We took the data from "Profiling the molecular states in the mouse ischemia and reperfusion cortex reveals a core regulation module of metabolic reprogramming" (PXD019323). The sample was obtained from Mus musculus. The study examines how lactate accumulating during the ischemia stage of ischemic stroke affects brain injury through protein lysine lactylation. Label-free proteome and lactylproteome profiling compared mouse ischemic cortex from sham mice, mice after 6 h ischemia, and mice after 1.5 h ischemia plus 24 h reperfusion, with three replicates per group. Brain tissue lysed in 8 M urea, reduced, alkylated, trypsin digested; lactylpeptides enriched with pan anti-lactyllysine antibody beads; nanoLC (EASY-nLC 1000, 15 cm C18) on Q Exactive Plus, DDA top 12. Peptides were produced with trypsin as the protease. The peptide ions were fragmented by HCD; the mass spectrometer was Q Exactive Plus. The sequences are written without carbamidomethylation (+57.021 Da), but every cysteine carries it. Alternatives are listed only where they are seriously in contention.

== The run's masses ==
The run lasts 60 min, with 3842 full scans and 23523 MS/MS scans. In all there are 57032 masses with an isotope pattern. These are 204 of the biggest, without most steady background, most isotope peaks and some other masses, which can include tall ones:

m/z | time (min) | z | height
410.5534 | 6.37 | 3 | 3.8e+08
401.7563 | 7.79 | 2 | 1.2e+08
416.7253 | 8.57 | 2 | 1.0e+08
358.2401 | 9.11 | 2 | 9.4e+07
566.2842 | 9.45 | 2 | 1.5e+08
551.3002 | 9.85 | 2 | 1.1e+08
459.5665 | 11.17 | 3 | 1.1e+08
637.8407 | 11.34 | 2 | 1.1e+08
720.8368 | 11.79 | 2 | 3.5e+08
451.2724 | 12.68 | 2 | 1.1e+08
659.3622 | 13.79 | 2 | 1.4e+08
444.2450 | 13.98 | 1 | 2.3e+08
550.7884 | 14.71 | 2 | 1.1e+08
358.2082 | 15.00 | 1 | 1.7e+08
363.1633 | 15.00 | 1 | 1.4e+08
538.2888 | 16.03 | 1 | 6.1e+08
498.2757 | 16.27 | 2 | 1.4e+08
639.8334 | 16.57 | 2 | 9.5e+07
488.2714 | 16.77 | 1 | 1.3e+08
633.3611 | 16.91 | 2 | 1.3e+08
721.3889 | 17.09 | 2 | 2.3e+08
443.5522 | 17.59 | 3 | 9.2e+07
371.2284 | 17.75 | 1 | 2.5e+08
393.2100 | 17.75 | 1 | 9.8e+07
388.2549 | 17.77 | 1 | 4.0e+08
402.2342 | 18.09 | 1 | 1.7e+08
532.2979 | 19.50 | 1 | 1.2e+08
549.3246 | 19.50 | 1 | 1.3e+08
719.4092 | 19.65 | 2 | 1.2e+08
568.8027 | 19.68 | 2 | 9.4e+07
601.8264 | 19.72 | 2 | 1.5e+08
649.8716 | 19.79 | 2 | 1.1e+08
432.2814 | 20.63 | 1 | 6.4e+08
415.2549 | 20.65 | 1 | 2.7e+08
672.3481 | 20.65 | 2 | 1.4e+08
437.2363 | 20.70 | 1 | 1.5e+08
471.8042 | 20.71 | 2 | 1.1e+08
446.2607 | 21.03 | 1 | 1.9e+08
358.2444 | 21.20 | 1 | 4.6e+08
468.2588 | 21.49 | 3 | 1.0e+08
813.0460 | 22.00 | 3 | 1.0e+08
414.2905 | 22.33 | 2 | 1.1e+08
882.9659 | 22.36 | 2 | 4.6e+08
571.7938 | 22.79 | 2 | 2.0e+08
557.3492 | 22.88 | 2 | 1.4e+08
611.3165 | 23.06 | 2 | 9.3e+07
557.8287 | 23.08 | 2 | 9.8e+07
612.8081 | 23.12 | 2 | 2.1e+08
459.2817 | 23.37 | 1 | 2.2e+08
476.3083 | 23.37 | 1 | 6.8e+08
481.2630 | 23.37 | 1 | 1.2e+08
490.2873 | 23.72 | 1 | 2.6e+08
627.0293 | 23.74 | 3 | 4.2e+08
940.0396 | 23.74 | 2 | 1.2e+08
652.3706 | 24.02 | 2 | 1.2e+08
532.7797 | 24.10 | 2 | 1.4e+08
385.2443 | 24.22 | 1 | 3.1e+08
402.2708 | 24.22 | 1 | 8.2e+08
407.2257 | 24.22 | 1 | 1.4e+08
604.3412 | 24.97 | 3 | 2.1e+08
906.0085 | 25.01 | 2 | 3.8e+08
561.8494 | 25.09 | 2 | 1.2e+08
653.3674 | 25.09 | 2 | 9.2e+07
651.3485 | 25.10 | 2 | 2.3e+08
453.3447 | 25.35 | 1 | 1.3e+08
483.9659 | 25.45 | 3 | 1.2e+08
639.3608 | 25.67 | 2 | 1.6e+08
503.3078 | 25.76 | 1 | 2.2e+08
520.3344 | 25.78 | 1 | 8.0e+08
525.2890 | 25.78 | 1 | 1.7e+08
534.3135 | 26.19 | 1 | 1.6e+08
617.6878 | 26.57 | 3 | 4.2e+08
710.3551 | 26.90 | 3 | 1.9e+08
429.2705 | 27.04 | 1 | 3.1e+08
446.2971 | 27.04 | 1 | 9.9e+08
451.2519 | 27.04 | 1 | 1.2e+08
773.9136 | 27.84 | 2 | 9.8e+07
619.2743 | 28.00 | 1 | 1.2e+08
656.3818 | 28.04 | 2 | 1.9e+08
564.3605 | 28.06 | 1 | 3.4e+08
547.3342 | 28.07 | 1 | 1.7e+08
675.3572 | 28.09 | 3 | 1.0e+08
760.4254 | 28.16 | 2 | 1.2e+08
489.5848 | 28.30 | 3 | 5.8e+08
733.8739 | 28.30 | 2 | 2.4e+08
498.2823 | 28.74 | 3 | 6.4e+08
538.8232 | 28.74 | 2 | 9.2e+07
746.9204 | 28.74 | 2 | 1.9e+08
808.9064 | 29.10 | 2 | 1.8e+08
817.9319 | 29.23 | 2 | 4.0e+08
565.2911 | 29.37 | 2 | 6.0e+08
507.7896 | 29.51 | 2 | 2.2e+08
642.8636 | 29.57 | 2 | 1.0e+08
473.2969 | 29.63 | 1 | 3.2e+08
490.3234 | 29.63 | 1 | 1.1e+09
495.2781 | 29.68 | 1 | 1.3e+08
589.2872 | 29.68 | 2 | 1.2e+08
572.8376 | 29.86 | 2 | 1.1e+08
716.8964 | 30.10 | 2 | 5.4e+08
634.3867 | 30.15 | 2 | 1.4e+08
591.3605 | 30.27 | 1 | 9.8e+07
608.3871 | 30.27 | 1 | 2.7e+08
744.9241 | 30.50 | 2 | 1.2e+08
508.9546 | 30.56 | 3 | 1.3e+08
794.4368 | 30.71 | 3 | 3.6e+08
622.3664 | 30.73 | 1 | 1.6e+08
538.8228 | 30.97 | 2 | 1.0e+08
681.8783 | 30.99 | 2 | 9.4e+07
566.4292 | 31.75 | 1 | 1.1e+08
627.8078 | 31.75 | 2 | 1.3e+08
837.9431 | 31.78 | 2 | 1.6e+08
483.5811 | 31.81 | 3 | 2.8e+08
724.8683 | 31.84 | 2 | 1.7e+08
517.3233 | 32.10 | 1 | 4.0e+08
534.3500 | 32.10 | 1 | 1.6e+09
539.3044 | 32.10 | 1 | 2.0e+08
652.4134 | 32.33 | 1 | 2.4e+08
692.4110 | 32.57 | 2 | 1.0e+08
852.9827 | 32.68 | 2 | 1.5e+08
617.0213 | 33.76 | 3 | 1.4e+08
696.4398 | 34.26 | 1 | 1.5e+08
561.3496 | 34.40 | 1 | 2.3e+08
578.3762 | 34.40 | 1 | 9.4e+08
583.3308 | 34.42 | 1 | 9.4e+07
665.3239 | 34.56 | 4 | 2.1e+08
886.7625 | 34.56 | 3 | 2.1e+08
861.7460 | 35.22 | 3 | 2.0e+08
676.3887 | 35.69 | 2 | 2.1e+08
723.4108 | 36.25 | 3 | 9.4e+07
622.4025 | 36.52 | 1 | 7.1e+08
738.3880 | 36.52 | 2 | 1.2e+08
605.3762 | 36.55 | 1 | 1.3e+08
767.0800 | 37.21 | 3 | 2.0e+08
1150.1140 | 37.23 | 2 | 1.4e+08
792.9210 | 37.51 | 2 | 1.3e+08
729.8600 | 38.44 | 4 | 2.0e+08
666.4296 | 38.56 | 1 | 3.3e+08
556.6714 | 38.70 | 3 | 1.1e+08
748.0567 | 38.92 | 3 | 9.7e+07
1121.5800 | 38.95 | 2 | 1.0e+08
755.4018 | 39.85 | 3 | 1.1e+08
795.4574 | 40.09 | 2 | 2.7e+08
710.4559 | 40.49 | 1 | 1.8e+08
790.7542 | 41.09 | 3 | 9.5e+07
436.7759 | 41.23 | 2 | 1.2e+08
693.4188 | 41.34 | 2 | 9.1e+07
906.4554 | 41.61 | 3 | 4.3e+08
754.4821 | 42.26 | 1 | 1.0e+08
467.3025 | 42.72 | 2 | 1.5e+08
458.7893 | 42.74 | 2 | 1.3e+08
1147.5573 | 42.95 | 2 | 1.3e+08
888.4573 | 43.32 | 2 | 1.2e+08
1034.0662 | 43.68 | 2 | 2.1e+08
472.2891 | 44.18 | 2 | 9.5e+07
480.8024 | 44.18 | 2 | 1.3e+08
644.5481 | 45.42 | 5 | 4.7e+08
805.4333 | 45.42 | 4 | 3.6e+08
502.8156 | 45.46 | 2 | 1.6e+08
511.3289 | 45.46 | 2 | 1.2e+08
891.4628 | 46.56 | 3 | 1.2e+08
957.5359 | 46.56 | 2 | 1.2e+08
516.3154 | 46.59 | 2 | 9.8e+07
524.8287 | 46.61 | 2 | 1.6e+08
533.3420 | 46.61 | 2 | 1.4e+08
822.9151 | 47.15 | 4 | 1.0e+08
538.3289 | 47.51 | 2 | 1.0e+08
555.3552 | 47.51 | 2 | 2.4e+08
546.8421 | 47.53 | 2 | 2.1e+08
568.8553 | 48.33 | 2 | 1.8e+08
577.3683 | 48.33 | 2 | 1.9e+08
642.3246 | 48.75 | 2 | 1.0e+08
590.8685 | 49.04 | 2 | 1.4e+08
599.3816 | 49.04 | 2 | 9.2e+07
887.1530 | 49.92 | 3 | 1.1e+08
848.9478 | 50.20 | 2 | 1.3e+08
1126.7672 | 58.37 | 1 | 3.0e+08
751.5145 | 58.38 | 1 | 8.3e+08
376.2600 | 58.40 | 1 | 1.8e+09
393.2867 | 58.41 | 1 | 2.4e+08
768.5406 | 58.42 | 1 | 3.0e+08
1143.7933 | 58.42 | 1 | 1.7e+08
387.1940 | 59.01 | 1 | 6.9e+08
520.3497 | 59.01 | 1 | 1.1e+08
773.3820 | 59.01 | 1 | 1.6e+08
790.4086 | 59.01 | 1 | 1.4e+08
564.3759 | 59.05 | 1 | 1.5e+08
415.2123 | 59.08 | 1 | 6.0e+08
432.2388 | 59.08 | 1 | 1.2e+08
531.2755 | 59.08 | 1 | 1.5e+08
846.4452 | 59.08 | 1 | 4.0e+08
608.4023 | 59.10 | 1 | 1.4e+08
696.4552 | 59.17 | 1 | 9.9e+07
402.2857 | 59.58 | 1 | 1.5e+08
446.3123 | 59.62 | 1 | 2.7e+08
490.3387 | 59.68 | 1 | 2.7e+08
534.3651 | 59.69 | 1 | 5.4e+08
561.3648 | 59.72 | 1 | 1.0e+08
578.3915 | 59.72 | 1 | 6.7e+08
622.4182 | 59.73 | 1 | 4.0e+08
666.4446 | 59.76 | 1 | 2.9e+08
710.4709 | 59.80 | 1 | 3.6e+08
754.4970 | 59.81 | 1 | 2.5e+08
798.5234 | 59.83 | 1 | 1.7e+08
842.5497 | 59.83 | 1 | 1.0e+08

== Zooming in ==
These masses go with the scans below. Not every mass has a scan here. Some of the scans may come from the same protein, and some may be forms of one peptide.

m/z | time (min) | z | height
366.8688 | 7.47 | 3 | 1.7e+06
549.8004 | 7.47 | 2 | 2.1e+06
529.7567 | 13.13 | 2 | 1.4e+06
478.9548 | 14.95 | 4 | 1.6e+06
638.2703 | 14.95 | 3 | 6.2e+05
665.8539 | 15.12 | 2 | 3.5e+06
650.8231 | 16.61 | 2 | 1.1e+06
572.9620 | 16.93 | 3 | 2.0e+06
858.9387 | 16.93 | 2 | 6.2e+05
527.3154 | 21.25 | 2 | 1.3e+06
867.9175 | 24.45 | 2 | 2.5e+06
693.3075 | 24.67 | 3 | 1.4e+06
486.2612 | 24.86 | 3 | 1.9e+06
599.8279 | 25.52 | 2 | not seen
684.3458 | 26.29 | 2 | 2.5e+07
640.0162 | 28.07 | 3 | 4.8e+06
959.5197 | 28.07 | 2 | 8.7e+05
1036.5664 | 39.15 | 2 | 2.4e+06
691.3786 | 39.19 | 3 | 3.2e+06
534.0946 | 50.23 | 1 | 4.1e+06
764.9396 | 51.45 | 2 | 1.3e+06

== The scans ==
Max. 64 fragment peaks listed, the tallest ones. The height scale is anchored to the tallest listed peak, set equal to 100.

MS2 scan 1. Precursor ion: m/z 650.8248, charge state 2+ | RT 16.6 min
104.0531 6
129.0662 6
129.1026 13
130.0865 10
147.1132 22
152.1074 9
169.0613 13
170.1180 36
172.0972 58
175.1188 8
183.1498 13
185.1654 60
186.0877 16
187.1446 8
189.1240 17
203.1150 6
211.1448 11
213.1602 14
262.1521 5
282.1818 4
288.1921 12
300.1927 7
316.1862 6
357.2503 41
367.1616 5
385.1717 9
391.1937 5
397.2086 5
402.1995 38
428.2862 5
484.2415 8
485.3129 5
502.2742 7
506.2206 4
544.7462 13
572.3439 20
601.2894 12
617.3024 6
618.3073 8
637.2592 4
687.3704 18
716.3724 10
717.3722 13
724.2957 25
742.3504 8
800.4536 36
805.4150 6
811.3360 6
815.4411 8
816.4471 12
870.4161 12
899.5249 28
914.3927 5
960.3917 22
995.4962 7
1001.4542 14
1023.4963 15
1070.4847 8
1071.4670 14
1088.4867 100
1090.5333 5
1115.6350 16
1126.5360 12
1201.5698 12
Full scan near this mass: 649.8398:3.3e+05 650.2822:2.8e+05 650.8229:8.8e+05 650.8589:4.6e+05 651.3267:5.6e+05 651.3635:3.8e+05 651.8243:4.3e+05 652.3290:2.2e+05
Annotated peaks: 147.1132 (y1), 316.1862 (b2), 1023.4963 (b8), 129.1026 (y1-H2O), 130.0865 (y1-NH3), 687.3704 (b5-H2O), 187.1446 (a1), 288.1921 (a2), 995.4962 (a8), 104.0531 (immonium M)
Assignment: K[+86.0368]TFKNACSMK 35%

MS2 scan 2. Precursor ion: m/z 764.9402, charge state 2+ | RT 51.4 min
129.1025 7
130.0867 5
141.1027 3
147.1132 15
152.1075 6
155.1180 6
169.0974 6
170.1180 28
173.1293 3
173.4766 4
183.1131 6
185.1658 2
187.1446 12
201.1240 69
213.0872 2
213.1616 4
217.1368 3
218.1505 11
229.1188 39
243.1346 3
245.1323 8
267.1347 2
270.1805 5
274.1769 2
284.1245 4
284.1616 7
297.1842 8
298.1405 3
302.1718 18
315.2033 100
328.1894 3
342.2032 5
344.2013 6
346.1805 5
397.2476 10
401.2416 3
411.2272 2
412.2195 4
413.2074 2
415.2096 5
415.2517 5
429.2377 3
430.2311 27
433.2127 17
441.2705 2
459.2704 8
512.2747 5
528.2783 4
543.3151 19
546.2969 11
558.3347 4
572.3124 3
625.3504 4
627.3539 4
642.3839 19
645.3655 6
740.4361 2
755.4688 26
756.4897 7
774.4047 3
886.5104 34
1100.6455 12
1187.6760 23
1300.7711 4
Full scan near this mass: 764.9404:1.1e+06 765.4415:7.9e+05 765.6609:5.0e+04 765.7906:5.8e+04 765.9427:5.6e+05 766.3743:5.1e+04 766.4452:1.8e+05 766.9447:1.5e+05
Annotated peaks: 147.1132 (y1), 218.1505 (y2), 315.2033 (y3), 430.2311 (y4), 543.3151 (y5), 642.3839 (y6), 755.4688 (y7), 886.5104 (y8), 1100.6455 (y9), 1187.6760 (y10), 229.1188 (b2), 342.2032 (b3), 429.2377 (b4), 774.4047 (b6), 129.1025 (y1-H2O), 130.0867 (y1-NH3), 412.2195 (y4-H2O), 413.2074 (y4-NH3), 411.2272 (b4-H2O), 201.1240 (a2), 401.2416 (a4), 141.1027 (int PA-CO), 169.0974 (int PA), 185.1658 (int LV-CO), 213.0872 (int DP), 213.1616 (int LV), 217.1368 (int ML-CO), 245.1323 (int ML), 274.1769 (int SK[+86.0368]-CO), 284.1245 (int DPA), 284.1616 (int SK[+86.0368]-H2O), 302.1718 (int SK[+86.0368]), 328.1894 (int VID), 344.2013 (int MLV), 346.1805 (int K[+86.0368]M), 433.2127 (int SK[+86.0368]M), 441.2705 (int LVID), 546.2969 (int LSK[+86.0368]M), 558.3347 (int K[+86.0368]MLV)
Assignment: DLLSK[+86.0368]MLVIDPAK 90%

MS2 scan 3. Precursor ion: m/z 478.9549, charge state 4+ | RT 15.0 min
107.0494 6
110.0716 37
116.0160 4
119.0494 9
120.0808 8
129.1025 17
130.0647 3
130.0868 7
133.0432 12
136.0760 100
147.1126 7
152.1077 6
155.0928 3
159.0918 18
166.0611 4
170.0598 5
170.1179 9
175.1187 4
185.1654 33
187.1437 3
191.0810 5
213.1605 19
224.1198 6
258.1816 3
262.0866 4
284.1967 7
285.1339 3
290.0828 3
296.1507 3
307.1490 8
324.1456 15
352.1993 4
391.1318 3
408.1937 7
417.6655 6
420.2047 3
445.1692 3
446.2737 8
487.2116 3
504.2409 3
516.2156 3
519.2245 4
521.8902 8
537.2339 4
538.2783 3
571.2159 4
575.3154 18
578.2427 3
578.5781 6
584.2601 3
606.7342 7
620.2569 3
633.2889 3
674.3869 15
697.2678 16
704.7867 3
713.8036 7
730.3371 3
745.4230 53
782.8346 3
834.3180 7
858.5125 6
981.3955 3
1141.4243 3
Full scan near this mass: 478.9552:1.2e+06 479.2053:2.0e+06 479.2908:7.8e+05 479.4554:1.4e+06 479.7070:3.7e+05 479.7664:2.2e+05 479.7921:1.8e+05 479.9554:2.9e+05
Annotated peaks: 147.1126 (y1), 307.1490 (y2), 408.1937 (y3), 537.2339 (y4), 697.2678 (y5), 834.3180 (y6), 417.6655 (y6++), 981.3955 (y7), 1141.4243 (y8), 571.2159 (y8++), 606.7342 (y9++), 713.8036 (y10++), 521.8902 (y11+++), 487.2116 (b3), 129.1025 (y1-H2O), 130.0868 (y1-NH3), 519.2245 (y4-H2O), 704.7867 (y10-H2O++), 262.0866 (int TC), 285.1339 (int FH), 290.0828 (int CE), 296.1507 (int WH-CO), 324.1456 (int WH), 352.1993 (int HK[+86.0368]), 391.1318 (int CET), 445.1692 (int CFH), 538.2783 (int WHK[+86.0368]), 110.0716 (immonium H), 120.0808 (immonium F), 133.0432 (immonium C(cam)), 136.0760 (immonium Y), 159.0918 (immonium W)
Assignment: YWHK[+86.0368]ACFHCETCK 90%

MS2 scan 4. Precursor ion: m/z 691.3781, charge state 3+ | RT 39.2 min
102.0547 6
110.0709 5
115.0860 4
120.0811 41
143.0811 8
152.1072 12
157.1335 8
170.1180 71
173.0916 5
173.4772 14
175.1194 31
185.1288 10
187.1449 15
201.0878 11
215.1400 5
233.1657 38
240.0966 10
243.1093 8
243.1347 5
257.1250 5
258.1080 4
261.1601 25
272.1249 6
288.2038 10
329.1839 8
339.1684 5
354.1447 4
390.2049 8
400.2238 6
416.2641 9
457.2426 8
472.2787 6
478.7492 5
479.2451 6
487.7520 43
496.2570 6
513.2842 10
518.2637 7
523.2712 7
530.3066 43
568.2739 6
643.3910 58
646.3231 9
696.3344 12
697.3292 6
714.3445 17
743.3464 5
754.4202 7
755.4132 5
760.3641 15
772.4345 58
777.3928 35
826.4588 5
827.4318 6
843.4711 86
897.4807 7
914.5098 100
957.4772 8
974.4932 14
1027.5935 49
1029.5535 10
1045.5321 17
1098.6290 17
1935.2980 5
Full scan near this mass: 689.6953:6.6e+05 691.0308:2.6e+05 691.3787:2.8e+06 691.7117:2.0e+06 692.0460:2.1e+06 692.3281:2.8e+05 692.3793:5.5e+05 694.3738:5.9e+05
Annotated peaks: 175.1194 (y1), 288.2038 (y2), 416.2641 (y3), 530.3066 (y4), 643.3910 (y5), 772.4345 (y6), 843.4711 (y7), 914.5098 (y8), 1027.5935 (y9), 1098.6290 (y10), 261.1601 (b2), 390.2049 (b3), 518.2637 (b4), 646.3231 (b5), 760.3641 (b6), 974.4932 (b7), 487.7520 (b7++), 1045.5321 (b8), 523.2712 (b8++), 513.2842 (y4-NH3), 754.4202 (y6-H2O), 755.4132 (y6-NH3), 897.4807 (y8-NH3), 957.4772 (b7-NH3), 478.7492 (b7-H2O++), 233.1657 (a2), 115.0860 (int AA-CO), 143.0811 (int AA), 157.1335 (int AL-CO), 173.0916 (int AE-CO), 185.1288 (int AL), 201.0878 (int AE), 215.1400 (int LE-CO), 240.0966 (int EQ-H2O), 243.1093 (int QN), 243.1347 (int LE), 257.1250 (int QQ), 258.1080 (int EQ), 272.1249 (int AAE), 329.1839 (int NK[+86.0368]), 400.2238 (int NK[+86.0368]A), 457.2426 (int QNK[+86.0368]), 102.0547 (immonium E), 120.0811 (immonium F)
Assignment: FLEQQNK[+86.0368]ALAAELNQLR 90%

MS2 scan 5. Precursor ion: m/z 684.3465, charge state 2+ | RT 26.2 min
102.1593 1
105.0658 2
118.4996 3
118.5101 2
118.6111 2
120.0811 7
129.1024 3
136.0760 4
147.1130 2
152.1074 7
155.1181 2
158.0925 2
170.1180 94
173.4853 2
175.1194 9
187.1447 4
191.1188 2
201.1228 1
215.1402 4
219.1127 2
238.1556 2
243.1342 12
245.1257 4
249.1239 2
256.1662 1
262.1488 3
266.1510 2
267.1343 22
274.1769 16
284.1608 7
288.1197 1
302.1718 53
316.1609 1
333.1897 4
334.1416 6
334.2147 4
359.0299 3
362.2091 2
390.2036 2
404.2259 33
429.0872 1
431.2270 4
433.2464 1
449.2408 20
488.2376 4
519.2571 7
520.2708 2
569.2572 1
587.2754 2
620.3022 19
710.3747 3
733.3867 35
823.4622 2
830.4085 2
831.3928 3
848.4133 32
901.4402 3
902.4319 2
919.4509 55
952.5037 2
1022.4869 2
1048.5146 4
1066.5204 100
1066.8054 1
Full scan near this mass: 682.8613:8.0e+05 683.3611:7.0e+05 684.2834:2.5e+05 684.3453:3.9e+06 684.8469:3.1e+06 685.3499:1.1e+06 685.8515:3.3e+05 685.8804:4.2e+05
Annotated peaks: 175.1194 (y1), 262.1488 (y2), 333.1897 (y3), 404.2259 (y4), 519.2571 (y5), 620.3022 (y6), 733.3867 (y7), 848.4133 (y8), 919.4509 (y9), 1066.5204 (y10), 302.1718 (b2), 449.2408 (b3), 158.0925 (y1-NH3), 245.1257 (y2-NH3), 316.1609 (y3-NH3), 830.4085 (y8-H2O), 831.3928 (y8-NH3), 901.4402 (y9-H2O), 902.4319 (y9-NH3), 1048.5146 (y10-H2O), 284.1608 (b2-H2O), 431.2270 (b3-H2O), 274.1769 (a2), 187.1447 (int LT-CO), 191.1188 (int FA-CO), 215.1402 (int LT), 219.1127 (int FA), 288.1197 (int TDA), 334.1416 (int FAD), 334.2147 (int K[+86.0368]F-CO), 362.2091 (int K[+86.0368]F), 433.2464 (int K[+86.0368]FA), 120.0811 (immonium F)
Assignment: SK[+86.0368]FADLTDAASR 90%

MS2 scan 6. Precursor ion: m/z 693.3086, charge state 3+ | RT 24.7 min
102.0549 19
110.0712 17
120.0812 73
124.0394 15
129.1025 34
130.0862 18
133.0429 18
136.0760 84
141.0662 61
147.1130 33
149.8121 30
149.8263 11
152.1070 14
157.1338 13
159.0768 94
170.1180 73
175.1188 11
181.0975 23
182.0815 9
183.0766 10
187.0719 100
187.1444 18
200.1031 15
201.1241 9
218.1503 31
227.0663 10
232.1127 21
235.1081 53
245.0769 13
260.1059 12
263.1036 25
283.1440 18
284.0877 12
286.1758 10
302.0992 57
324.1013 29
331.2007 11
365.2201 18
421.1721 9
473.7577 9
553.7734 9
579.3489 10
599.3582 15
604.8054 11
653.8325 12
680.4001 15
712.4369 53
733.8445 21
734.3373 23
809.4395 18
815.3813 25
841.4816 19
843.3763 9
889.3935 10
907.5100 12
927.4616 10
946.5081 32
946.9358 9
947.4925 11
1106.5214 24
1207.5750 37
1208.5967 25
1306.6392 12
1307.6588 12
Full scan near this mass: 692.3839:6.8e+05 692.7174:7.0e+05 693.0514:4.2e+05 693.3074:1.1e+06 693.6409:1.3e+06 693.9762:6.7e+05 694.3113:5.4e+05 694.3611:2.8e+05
Annotated peaks: 147.1130 (y1), 218.1503 (y2), 365.2201 (y3), 579.3489 (y4), 680.4001 (y5), 809.4395 (y6), 946.5081 (y7), 473.7577 (y7++), 1106.5214 (y8), 553.7734 (y8++), 1207.5750 (y9), 1306.6392 (y10), 653.8325 (y10++), 733.8445 (y11++), 815.3813 (y12++), 187.0719 (b2), 302.0992 (b3), 129.1025 (y1-H2O), 130.0862 (y1-NH3), 201.1241 (y2-NH3), 284.0877 (b3-H2O), 159.0768 (a2), 227.0663 (int ED-H2O), 232.1127 (int CV-CO), 235.1081 (int DF-CO), 245.0769 (int ED), 260.1059 (int CV), 263.1036 (int DF), 324.1013 (int YC), 102.0549 (immonium E), 110.0712 (immonium H), 120.0812 (immonium F), 133.0429 (immonium C(cam)), 136.0760 (immonium Y)
Assignment: GEDFYCVTCHETK[+86.0368]FAK 90%

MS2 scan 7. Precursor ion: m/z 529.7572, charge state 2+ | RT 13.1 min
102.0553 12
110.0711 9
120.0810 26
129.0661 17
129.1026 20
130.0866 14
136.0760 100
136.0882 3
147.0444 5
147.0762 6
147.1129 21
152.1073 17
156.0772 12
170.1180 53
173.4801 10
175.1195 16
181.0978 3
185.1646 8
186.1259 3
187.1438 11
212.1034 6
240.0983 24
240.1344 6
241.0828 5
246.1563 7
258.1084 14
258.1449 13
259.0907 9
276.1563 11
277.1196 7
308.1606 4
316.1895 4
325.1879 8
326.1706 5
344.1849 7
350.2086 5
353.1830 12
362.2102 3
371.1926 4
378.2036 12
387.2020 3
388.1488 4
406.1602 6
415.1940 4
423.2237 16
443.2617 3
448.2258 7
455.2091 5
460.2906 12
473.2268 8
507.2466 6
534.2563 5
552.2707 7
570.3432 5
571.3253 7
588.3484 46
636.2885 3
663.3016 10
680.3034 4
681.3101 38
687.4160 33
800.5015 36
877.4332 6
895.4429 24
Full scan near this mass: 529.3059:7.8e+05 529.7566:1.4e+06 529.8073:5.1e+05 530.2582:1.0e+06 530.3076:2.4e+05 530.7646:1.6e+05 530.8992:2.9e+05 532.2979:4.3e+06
Annotated peaks: 147.1129 (y1), 276.1563 (y2), 423.2237 (y3), 552.2707 (y4), 681.3101 (y5), 895.4429 (y6), 448.2258 (y6++), 378.2036 (b2), 507.2466 (b3), 636.2885 (b4), 129.1026 (y1-H2O), 130.0866 (y1-NH3), 258.1449 (y2-H2O), 534.2563 (y4-H2O), 663.3016 (y5-H2O), 877.4332 (y6-H2O), 350.2086 (a2), 388.1488 (int EEF-H2O), 406.1602 (int EEF), 473.2268 (int K[+86.0368]EE), 102.0553 (immonium E), 120.0810 (immonium F), 136.0760 (immonium Y)
Assignment: YK[+86.0368]EEFEK 90%

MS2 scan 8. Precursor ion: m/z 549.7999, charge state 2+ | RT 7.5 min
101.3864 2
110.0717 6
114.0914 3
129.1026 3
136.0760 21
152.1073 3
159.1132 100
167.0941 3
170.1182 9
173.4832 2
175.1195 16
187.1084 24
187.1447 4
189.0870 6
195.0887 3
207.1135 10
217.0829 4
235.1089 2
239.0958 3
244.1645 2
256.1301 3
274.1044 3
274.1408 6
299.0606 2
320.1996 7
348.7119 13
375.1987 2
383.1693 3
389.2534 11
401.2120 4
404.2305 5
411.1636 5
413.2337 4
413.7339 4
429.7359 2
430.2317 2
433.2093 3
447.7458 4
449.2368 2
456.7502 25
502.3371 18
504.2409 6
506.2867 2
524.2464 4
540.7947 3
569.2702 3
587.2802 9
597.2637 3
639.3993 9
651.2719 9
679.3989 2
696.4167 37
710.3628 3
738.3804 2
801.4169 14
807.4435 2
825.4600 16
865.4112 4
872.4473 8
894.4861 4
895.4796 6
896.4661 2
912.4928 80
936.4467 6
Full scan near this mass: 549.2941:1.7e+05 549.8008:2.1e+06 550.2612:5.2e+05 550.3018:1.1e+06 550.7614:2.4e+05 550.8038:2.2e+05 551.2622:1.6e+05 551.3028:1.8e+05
Annotated peaks: 175.1195 (y1), 389.2534 (y2), 502.3371 (y3), 639.3993 (y4), 320.1996 (y4++), 696.4167 (y5), 348.7119 (y5++), 825.4600 (y6), 413.2337 (y6++), 912.4928 (y7), 456.7502 (y7++), 506.2867 (y8++), 187.1084 (b2), 274.1408 (b3), 597.2637 (b6), 807.4435 (y6-H2O), 404.2305 (y6-H2O++), 894.4861 (y7-H2O), 447.7458 (y7-H2O++), 256.1301 (b3-H2O), 159.1132 (a2), 569.2702 (a6), 540.7947 (prec-H2O++), 167.0941 (int GH-CO), 189.0870 (int SE-CO), 195.0887 (int GH), 217.0829 (int SE), 274.1044 (int SEG), 411.1636 (int SEGH), 110.0717 (immonium H), 413.7339 (y6++ 13C)
Assignment: SVSEGHLK[+86.0368]R 90%

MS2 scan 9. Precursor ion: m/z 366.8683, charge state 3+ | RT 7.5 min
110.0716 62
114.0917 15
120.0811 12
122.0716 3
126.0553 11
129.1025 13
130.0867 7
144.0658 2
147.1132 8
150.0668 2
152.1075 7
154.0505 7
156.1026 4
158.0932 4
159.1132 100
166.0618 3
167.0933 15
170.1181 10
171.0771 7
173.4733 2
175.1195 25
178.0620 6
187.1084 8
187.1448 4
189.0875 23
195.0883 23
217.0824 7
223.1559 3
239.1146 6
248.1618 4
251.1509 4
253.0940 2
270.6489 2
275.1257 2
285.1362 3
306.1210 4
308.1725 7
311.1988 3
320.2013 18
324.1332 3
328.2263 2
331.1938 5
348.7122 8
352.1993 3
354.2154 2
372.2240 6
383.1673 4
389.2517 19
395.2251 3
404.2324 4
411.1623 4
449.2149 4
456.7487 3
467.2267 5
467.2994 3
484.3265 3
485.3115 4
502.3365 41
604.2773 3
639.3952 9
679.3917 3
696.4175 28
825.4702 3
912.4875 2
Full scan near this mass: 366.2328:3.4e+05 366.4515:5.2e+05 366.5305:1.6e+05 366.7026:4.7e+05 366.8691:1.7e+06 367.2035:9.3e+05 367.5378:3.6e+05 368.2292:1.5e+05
Same neutral mass as scan 8, in a different charge state and at about the same time. Shared peaks include scan 8's y2, y3, y4, y4++, y5, y5++, y7 and y7++.
Annotated peaks: 175.1195 (y1), 389.2517 (y2), 502.3365 (y3), 639.3952 (y4), 320.2013 (y4++), 696.4175 (y5), 348.7122 (y5++), 912.4875 (y7), 456.7487 (y7++), 187.1084 (b2), 158.0932 (y1-NH3), 372.2240 (y2-NH3), 484.3265 (y3-H2O), 485.3115 (y3-NH3), 679.3917 (y5-NH3), 404.2324 (y6-H2O++), 159.1132 (a2), 167.0933 (int GH-CO), 189.0875 (int SE-CO), 195.0883 (int GH), 217.0824 (int SE), 223.1559 (int HL-CO), 251.1509 (int HL), 306.1210 (int EGH-H2O), 308.1725 (int GHL), 324.1332 (int EGH), 328.2263 (int LK[+86.0368]), 411.1623 (int SEGH), 110.0716 (immonium H)
Assignment: SVSEGHLK[+86.0368]R 90%

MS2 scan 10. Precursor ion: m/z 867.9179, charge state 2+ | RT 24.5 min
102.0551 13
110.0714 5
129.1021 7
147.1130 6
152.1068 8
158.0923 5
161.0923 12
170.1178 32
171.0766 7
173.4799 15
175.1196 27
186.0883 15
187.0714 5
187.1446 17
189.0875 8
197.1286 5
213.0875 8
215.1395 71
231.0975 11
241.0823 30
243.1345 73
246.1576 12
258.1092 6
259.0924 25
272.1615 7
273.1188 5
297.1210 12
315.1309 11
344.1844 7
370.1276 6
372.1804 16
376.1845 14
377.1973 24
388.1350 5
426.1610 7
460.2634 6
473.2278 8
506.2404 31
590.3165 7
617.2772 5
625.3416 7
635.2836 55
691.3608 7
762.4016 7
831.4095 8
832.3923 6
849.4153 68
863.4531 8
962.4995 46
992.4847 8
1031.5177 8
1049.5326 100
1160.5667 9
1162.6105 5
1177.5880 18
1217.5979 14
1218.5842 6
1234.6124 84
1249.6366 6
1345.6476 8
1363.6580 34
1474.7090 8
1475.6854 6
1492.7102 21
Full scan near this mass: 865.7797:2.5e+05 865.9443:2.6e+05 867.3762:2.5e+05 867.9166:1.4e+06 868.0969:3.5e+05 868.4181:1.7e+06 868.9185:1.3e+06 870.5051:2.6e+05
Annotated peaks: 175.1196 (y1), 246.1576 (y2), 377.1973 (y3), 506.2404 (y4), 635.2836 (y5), 849.4153 (y6), 962.4995 (y7), 1049.5326 (y8), 1177.5880 (y9), 1234.6124 (y10), 1363.6580 (y11), 1492.7102 (y12), 243.1345 (b2), 372.1804 (b3), 158.0923 (y1-NH3), 617.2772 (y5-H2O), 831.4095 (y6-H2O), 832.3923 (y6-NH3), 1031.5177 (y8-H2O), 1160.5667 (y9-NH3), 1345.6476 (y11-H2O), 1475.6854 (y12-NH3), 215.1395 (a2), 344.1844 (a3), 186.0883 (int GQ), 187.0714 (int EG), 231.0975 (int EE-CO), 241.0823 (int EE-H2O), 259.0924 (int EE), 273.1188 (int GQS), 297.1210 (int EGQ-H2O), 315.1309 (int EGQ), 370.1276 (int EEE-H2O), 388.1350 (int EEE), 473.2278 (int K[+86.0368]EE), 102.0551 (immonium E)
Assignment: LEEEGQSLK[+86.0368]EEMAR 90%

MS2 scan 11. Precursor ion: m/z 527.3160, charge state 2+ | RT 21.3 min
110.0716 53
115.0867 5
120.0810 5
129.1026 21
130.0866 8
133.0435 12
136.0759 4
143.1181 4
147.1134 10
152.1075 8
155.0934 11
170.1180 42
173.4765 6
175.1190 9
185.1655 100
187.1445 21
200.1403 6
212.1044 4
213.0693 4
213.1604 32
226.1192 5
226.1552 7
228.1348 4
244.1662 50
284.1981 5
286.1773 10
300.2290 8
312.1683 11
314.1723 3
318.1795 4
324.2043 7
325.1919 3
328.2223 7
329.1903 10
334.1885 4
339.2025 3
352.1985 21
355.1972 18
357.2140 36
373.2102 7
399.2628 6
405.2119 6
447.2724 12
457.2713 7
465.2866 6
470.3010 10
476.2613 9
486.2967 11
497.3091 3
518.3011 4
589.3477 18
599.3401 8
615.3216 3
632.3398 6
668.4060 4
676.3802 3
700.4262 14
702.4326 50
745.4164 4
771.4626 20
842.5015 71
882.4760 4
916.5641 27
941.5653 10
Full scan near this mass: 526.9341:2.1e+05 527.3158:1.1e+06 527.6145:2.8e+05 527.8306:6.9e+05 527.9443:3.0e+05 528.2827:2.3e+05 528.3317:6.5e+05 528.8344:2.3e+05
Annotated peaks: 175.1190 (y1), 329.1903 (y3), 476.2613 (y4), 589.3477 (y5), 702.4326 (y6), 916.5641 (y7), 352.1985 (b2), 465.2866 (b3), 312.1683 (y3-NH3), 334.1885 (b2-H2O), 447.2724 (b3-H2O), 324.2043 (a2), 110.0716 (immonium H), 120.0810 (immonium F)
Assignment: HK[+86.0368]ILFPGR 90%

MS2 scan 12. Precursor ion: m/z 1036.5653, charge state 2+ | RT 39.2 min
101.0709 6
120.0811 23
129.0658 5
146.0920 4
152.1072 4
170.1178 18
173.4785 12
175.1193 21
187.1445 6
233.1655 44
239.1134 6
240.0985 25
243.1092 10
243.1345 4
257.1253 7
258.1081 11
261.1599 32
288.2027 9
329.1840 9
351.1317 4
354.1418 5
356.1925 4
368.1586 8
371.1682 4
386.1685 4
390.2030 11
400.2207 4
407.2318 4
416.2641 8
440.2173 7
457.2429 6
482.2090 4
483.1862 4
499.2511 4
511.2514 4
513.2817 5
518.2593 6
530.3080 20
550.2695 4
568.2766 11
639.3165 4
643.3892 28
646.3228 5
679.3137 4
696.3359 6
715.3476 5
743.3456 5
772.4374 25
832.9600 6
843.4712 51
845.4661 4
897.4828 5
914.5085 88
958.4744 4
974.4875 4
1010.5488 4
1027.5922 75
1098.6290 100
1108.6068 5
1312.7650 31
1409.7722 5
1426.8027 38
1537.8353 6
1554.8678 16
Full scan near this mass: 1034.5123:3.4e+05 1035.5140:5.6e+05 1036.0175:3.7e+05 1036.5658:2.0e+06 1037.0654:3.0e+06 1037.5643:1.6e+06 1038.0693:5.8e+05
The same neutral mass as scan 4, at another charge and at about the same time. Recurring here: scan 4's y3, y4, y5, y6, y7, y8, y9 and y10.
Annotated peaks: 175.1193 (y1), 288.2027 (y2), 416.2641 (y3), 530.3080 (y4), 643.3892 (y5), 772.4374 (y6), 843.4712 (y7), 914.5085 (y8), 1027.5922 (y9), 1098.6290 (y10), 1312.7650 (y11), 1426.8027 (y12), 1554.8678 (y13), 261.1599 (b2), 390.2030 (b3), 518.2593 (b4), 646.3228 (b5), 974.4875 (b7), 513.2817 (y4-NH3), 897.4828 (y8-NH3), 1409.7722 (y12-NH3), 1537.8353 (y13-NH3), 832.9600 (y14-H2O++), 743.3456 (b6-NH3), 233.1655 (a2), 240.0985 (int EQ-H2O), 243.1092 (int QN), 243.1345 (int LE), 257.1253 (int QQ), 258.1081 (int EQ), 329.1840 (int NK[+86.0368]), 356.1925 (int LNQ), 368.1586 (int EQQ-H2O), 371.1682 (int QQN), 386.1685 (int EQQ), 400.2207 (int NK[+86.0368]A), 457.2429 (int QNK[+86.0368]), 499.2511 (int LEQQ), 101.0709 (immonium Q), 120.0811 (immonium F)
Assignment: FLEQQNK[+86.0368]ALAAELNQLR 90%

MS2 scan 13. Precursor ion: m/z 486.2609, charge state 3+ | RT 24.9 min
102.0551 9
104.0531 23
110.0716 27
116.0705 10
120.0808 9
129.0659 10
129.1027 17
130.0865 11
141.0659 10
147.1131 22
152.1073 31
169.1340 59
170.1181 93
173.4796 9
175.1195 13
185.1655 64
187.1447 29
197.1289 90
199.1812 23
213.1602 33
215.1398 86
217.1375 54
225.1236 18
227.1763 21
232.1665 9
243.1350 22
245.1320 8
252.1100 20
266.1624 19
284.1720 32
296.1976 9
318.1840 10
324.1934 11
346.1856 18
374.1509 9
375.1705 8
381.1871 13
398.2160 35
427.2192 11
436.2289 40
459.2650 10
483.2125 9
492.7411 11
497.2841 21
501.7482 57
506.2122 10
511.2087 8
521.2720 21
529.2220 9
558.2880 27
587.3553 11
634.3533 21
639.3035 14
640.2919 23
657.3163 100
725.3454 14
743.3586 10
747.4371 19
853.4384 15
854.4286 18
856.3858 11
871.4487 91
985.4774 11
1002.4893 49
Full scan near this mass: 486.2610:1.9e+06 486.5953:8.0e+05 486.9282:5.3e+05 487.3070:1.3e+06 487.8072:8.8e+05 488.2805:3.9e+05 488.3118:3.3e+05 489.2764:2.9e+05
Annotated peaks: 147.1131 (y1), 284.1720 (y2), 398.2160 (y3), 497.2841 (y4), 657.3163 (y5), 871.4487 (y6), 436.2289 (y6++), 1002.4893 (y7), 501.7482 (y7++), 558.2880 (y8++), 243.1350 (b2), 129.1027 (y1-H2O), 130.0865 (y1-NH3), 266.1624 (y2-H2O), 381.1871 (y3-NH3), 640.2919 (y5-NH3), 854.4286 (y6-NH3), 225.1236 (b2-H2O), 324.1934 (b3-H2O), 102.0551 (a1), 215.1398 (a2), 185.1655 (int LV-CO), 213.1602 (int LV), 217.1375 (int LM-CO), 245.1320 (int LM), 252.1100 (int NH), 374.1509 (int CVN), 375.1705 (int K[+86.0368]C), 459.2650 (int LMK[+86.0368]), 506.2122 (int MK[+86.0368]C), 511.2087 (int CVNH), 104.0531 (immonium M), 110.0716 (immonium H)
Assignment: ELVLMK[+86.0368]CVNHK 90%

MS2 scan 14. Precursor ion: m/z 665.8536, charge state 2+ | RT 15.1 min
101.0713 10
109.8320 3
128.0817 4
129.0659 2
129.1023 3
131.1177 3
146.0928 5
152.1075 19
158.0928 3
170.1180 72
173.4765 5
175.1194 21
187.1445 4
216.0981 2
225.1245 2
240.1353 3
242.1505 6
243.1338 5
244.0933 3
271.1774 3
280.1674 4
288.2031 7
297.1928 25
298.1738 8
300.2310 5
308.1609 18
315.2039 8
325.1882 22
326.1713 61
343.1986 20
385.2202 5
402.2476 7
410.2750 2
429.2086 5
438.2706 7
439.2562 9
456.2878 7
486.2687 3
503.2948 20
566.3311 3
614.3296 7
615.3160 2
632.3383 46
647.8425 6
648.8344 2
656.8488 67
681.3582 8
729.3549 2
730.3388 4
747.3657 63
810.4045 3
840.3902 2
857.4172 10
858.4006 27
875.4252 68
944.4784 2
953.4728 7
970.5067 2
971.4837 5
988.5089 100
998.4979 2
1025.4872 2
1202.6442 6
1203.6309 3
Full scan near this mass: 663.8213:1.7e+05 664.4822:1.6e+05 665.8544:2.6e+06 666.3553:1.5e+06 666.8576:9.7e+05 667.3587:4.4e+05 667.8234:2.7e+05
Annotated peaks: 175.1194 (y1), 288.2031 (y2), 402.2476 (y3), 503.2948 (y4), 632.3383 (y5), 747.3657 (y6), 875.4252 (y7), 988.5089 (y8), 1202.6442 (y9), 343.1986 (b2), 456.2878 (b3), 158.0928 (y1-NH3), 271.1774 (y2-NH3), 385.2202 (y3-NH3), 486.2687 (y4-NH3), 614.3296 (y5-H2O), 615.3160 (y5-NH3), 308.1609 (y5-NH3++), 729.3549 (y6-H2O), 730.3388 (y6-NH3), 857.4172 (y7-H2O), 858.4006 (y7-NH3), 429.2086 (y7-H2O++), 970.5067 (y8-H2O), 971.4837 (y8-NH3), 325.1882 (b2-H2O), 326.1713 (b2-NH3), 438.2706 (b3-H2O), 439.2562 (b3-NH3), 566.3311 (b4-H2O), 681.3582 (b5-H2O), 810.4045 (b6-H2O), 1025.4872 (b8-H2O), 101.0713 (a1), 315.2039 (a2), 656.8488 (prec-H2O++), 216.0981 (int TN), 242.1505 (int LQ), 244.0933 (int QD)
Assignment: QK[+86.0368]LQDETNLR 90%

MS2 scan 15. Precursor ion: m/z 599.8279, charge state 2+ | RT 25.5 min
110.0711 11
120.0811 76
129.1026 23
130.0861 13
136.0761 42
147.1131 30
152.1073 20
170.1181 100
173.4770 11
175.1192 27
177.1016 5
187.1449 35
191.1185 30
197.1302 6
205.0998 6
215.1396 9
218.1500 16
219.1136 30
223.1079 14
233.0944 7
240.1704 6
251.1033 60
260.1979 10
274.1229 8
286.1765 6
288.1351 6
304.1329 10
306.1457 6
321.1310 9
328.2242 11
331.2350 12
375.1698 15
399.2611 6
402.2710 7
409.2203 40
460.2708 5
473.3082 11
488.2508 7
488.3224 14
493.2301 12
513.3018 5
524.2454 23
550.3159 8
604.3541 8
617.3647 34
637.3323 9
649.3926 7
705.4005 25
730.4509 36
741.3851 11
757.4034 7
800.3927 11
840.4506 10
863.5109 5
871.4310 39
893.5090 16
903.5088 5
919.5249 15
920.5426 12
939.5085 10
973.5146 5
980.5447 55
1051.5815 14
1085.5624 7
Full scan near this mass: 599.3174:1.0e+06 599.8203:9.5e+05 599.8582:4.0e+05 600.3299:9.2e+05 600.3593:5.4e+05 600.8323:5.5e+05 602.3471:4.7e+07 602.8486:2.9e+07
Annotated peaks: 175.1192 (y1), 488.3224 (y3), 617.3647 (y4), 730.4509 (y5), 893.5090 (y6), 980.5447 (y7), 1051.5815 (y8), 219.1136 (b2), 306.1457 (b3), 288.1351 (b3-H2O), 191.1185 (a2), 493.2301 (int SYIE), 120.0811 (immonium F), 136.0761 (immonium Y)
Assignment: FASYIEK[+86.0368]VR 90%

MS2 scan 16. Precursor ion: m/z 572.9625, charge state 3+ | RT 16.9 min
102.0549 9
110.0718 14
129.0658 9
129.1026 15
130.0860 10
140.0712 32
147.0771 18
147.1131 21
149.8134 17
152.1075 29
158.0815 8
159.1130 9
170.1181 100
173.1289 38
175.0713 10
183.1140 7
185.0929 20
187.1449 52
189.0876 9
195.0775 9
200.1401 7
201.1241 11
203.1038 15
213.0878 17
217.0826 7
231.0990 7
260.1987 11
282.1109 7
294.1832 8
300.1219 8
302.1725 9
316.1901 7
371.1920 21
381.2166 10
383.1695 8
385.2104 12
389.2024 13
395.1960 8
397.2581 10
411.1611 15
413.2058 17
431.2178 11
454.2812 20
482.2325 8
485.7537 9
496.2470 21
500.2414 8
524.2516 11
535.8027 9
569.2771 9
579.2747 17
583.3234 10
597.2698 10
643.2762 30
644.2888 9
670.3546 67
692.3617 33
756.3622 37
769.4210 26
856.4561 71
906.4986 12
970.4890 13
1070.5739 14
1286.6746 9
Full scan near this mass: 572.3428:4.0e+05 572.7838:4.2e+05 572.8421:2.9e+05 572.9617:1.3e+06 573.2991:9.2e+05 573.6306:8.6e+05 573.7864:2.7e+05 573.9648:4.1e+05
Annotated peaks: 147.1131 (y1), 260.1987 (y2), 397.2581 (y3), 454.2812 (y4), 583.3234 (y5), 670.3546 (y6), 769.4210 (y7), 385.2104 (y7++), 856.4561 (y8), 1070.5739 (y9), 535.8027 (y9++), 1286.6746 (y11), 231.0990 (b2), 431.2178 (b4), 129.1026 (y1-H2O), 130.0860 (y1-NH3), 213.0878 (b2-H2O), 300.1219 (b3-H2O), 413.2058 (b4-H2O), 102.0549 (a1), 203.1038 (a2), 302.1725 (int TSL), 110.0718 (immonium H)
Assignment: ETSLDTK[+86.0368]SVSEGHLK 90%

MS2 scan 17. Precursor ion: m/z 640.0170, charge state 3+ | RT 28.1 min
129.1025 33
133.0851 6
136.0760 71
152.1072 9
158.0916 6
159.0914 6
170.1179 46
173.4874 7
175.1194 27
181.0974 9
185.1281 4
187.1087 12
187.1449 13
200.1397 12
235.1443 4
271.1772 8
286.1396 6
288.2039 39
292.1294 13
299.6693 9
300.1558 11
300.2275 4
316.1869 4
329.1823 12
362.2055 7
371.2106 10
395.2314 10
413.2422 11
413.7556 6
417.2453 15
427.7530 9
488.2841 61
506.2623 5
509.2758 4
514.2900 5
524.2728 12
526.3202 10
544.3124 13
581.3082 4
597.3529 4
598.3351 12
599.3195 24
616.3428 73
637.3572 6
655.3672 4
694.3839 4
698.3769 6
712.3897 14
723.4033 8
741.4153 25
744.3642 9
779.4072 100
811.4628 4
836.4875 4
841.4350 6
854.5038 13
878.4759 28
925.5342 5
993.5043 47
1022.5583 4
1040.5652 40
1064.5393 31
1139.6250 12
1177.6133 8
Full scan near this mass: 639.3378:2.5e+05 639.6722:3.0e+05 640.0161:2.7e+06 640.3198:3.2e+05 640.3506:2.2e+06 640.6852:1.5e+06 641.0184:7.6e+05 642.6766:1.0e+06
Annotated peaks: 175.1194 (y1), 288.2039 (y2), 417.2453 (y3), 488.2841 (y4), 616.3428 (y5), 779.4072 (y6), 878.4759 (y7), 993.5043 (y8), 1064.5393 (y9), 1177.6133 (y10), 200.1397 (b2), 329.1823 (b3), 741.4153 (b6), 371.2106 (b6++), 854.5038 (b7), 427.7530 (b7++), 925.5342 (b8), 1040.5652 (b9), 1139.6250 (b10), 158.0916 (y1-NH3), 271.1772 (y2-NH3), 598.3351 (y5-H2O), 599.3195 (y5-NH3), 299.6693 (y5-H2O++), 509.2758 (b5-H2O), 723.4033 (b6-H2O), 362.2055 (b6-H2O++), 836.4875 (b7-H2O), 1022.5583 (b9-H2O), 185.1281 (int LA), 286.1396 (int ADV), 292.1294 (int YQ), 300.1558 (int LAD), 316.1869 (int TK[+86.0368]), 395.2314 (int PTK[+86.0368]-H2O), 413.2422 (int PTK[+86.0368]), 514.2900 (int K[+86.0368]LAD), 712.3897 (int PTK[+86.0368]LAD), 136.0760 (immonium Y)
Assignment: AKEPTK[+86.0368]LADVYQAELR 90%

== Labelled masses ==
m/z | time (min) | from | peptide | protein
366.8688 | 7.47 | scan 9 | SVSEGHLK[+86.0368]R | Gfap
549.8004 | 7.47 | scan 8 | SVSEGHLK[+86.0368]R | Gfap
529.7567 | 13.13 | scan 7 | YK[+86.0368]EEFEK | Lasp1
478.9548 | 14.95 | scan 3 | YWHK[+86.0368]ACFHCETCK | Lasp1
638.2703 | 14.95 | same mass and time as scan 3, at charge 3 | YWHK[+86.0368]ACFHCETCK | Lasp1
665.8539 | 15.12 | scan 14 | QK[+86.0368]LQDETNLR | Gfap
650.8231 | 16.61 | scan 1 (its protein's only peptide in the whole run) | K[+86.0368]TFKNACSMK (only a guess) | Bnc1, if the peptide is right (rests on one peptide)
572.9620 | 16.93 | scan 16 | ETSLDTK[+86.0368]SVSEGHLK | Gfap
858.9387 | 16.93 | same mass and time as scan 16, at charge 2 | ETSLDTK[+86.0368]SVSEGHLK | Gfap
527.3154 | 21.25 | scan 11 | HK[+86.0368]ILFPGR | Mapk10 (or a close relative)
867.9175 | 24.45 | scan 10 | LEEEGQSLK[+86.0368]EEMAR | Gfap
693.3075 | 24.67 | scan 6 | GEDFYCVTCHETK[+86.0368]FAK | Fhl1
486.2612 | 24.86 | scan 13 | ELVLMK[+86.0368]CVNHK | Mapk10 (or a close relative)
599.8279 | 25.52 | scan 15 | FASYIEK[+86.0368]VR | Gfap
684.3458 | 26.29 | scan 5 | SK[+86.0368]FADLTDAASR | Gfap
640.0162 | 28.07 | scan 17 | AKEPTK[+86.0368]LADVYQAELR | Gfap
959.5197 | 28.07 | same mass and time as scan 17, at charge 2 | AKEPTK[+86.0368]LADVYQAELR | Gfap
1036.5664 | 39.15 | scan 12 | FLEQQNK[+86.0368]ALAAELNQLR | Gfap
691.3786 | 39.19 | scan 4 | FLEQQNK[+86.0368]ALAAELNQLR | Gfap
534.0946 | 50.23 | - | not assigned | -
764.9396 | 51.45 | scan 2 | DLLSK[+86.0368]MLVIDPAK | Mapk10

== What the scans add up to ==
- Scans 2, 11 and 13: 3 peptides of Stress-activated protein kinase JNK (Mapk10, E9QN59). These scans cover residues 141-151, 289-296 and 364-376 of its 494 residues. 2 of the peptides could also come from a close relative.
- Scans 3 and 7: 2 peptides of LIM and SH3 domain protein 1 (Lasp1, Q61792). These scans cover residues 24-36 and 86-92 of its 263 residues.
- Scans 4, 5, 8, 9, 10, 12, 14, 15, 16 and 17: 8 peptides of Glial fibrillary acidic protein (Gfap, P03995). These scans cover residues 77-118, 150-159, 256-267, 328-341 and 388-403 of its 430 residues.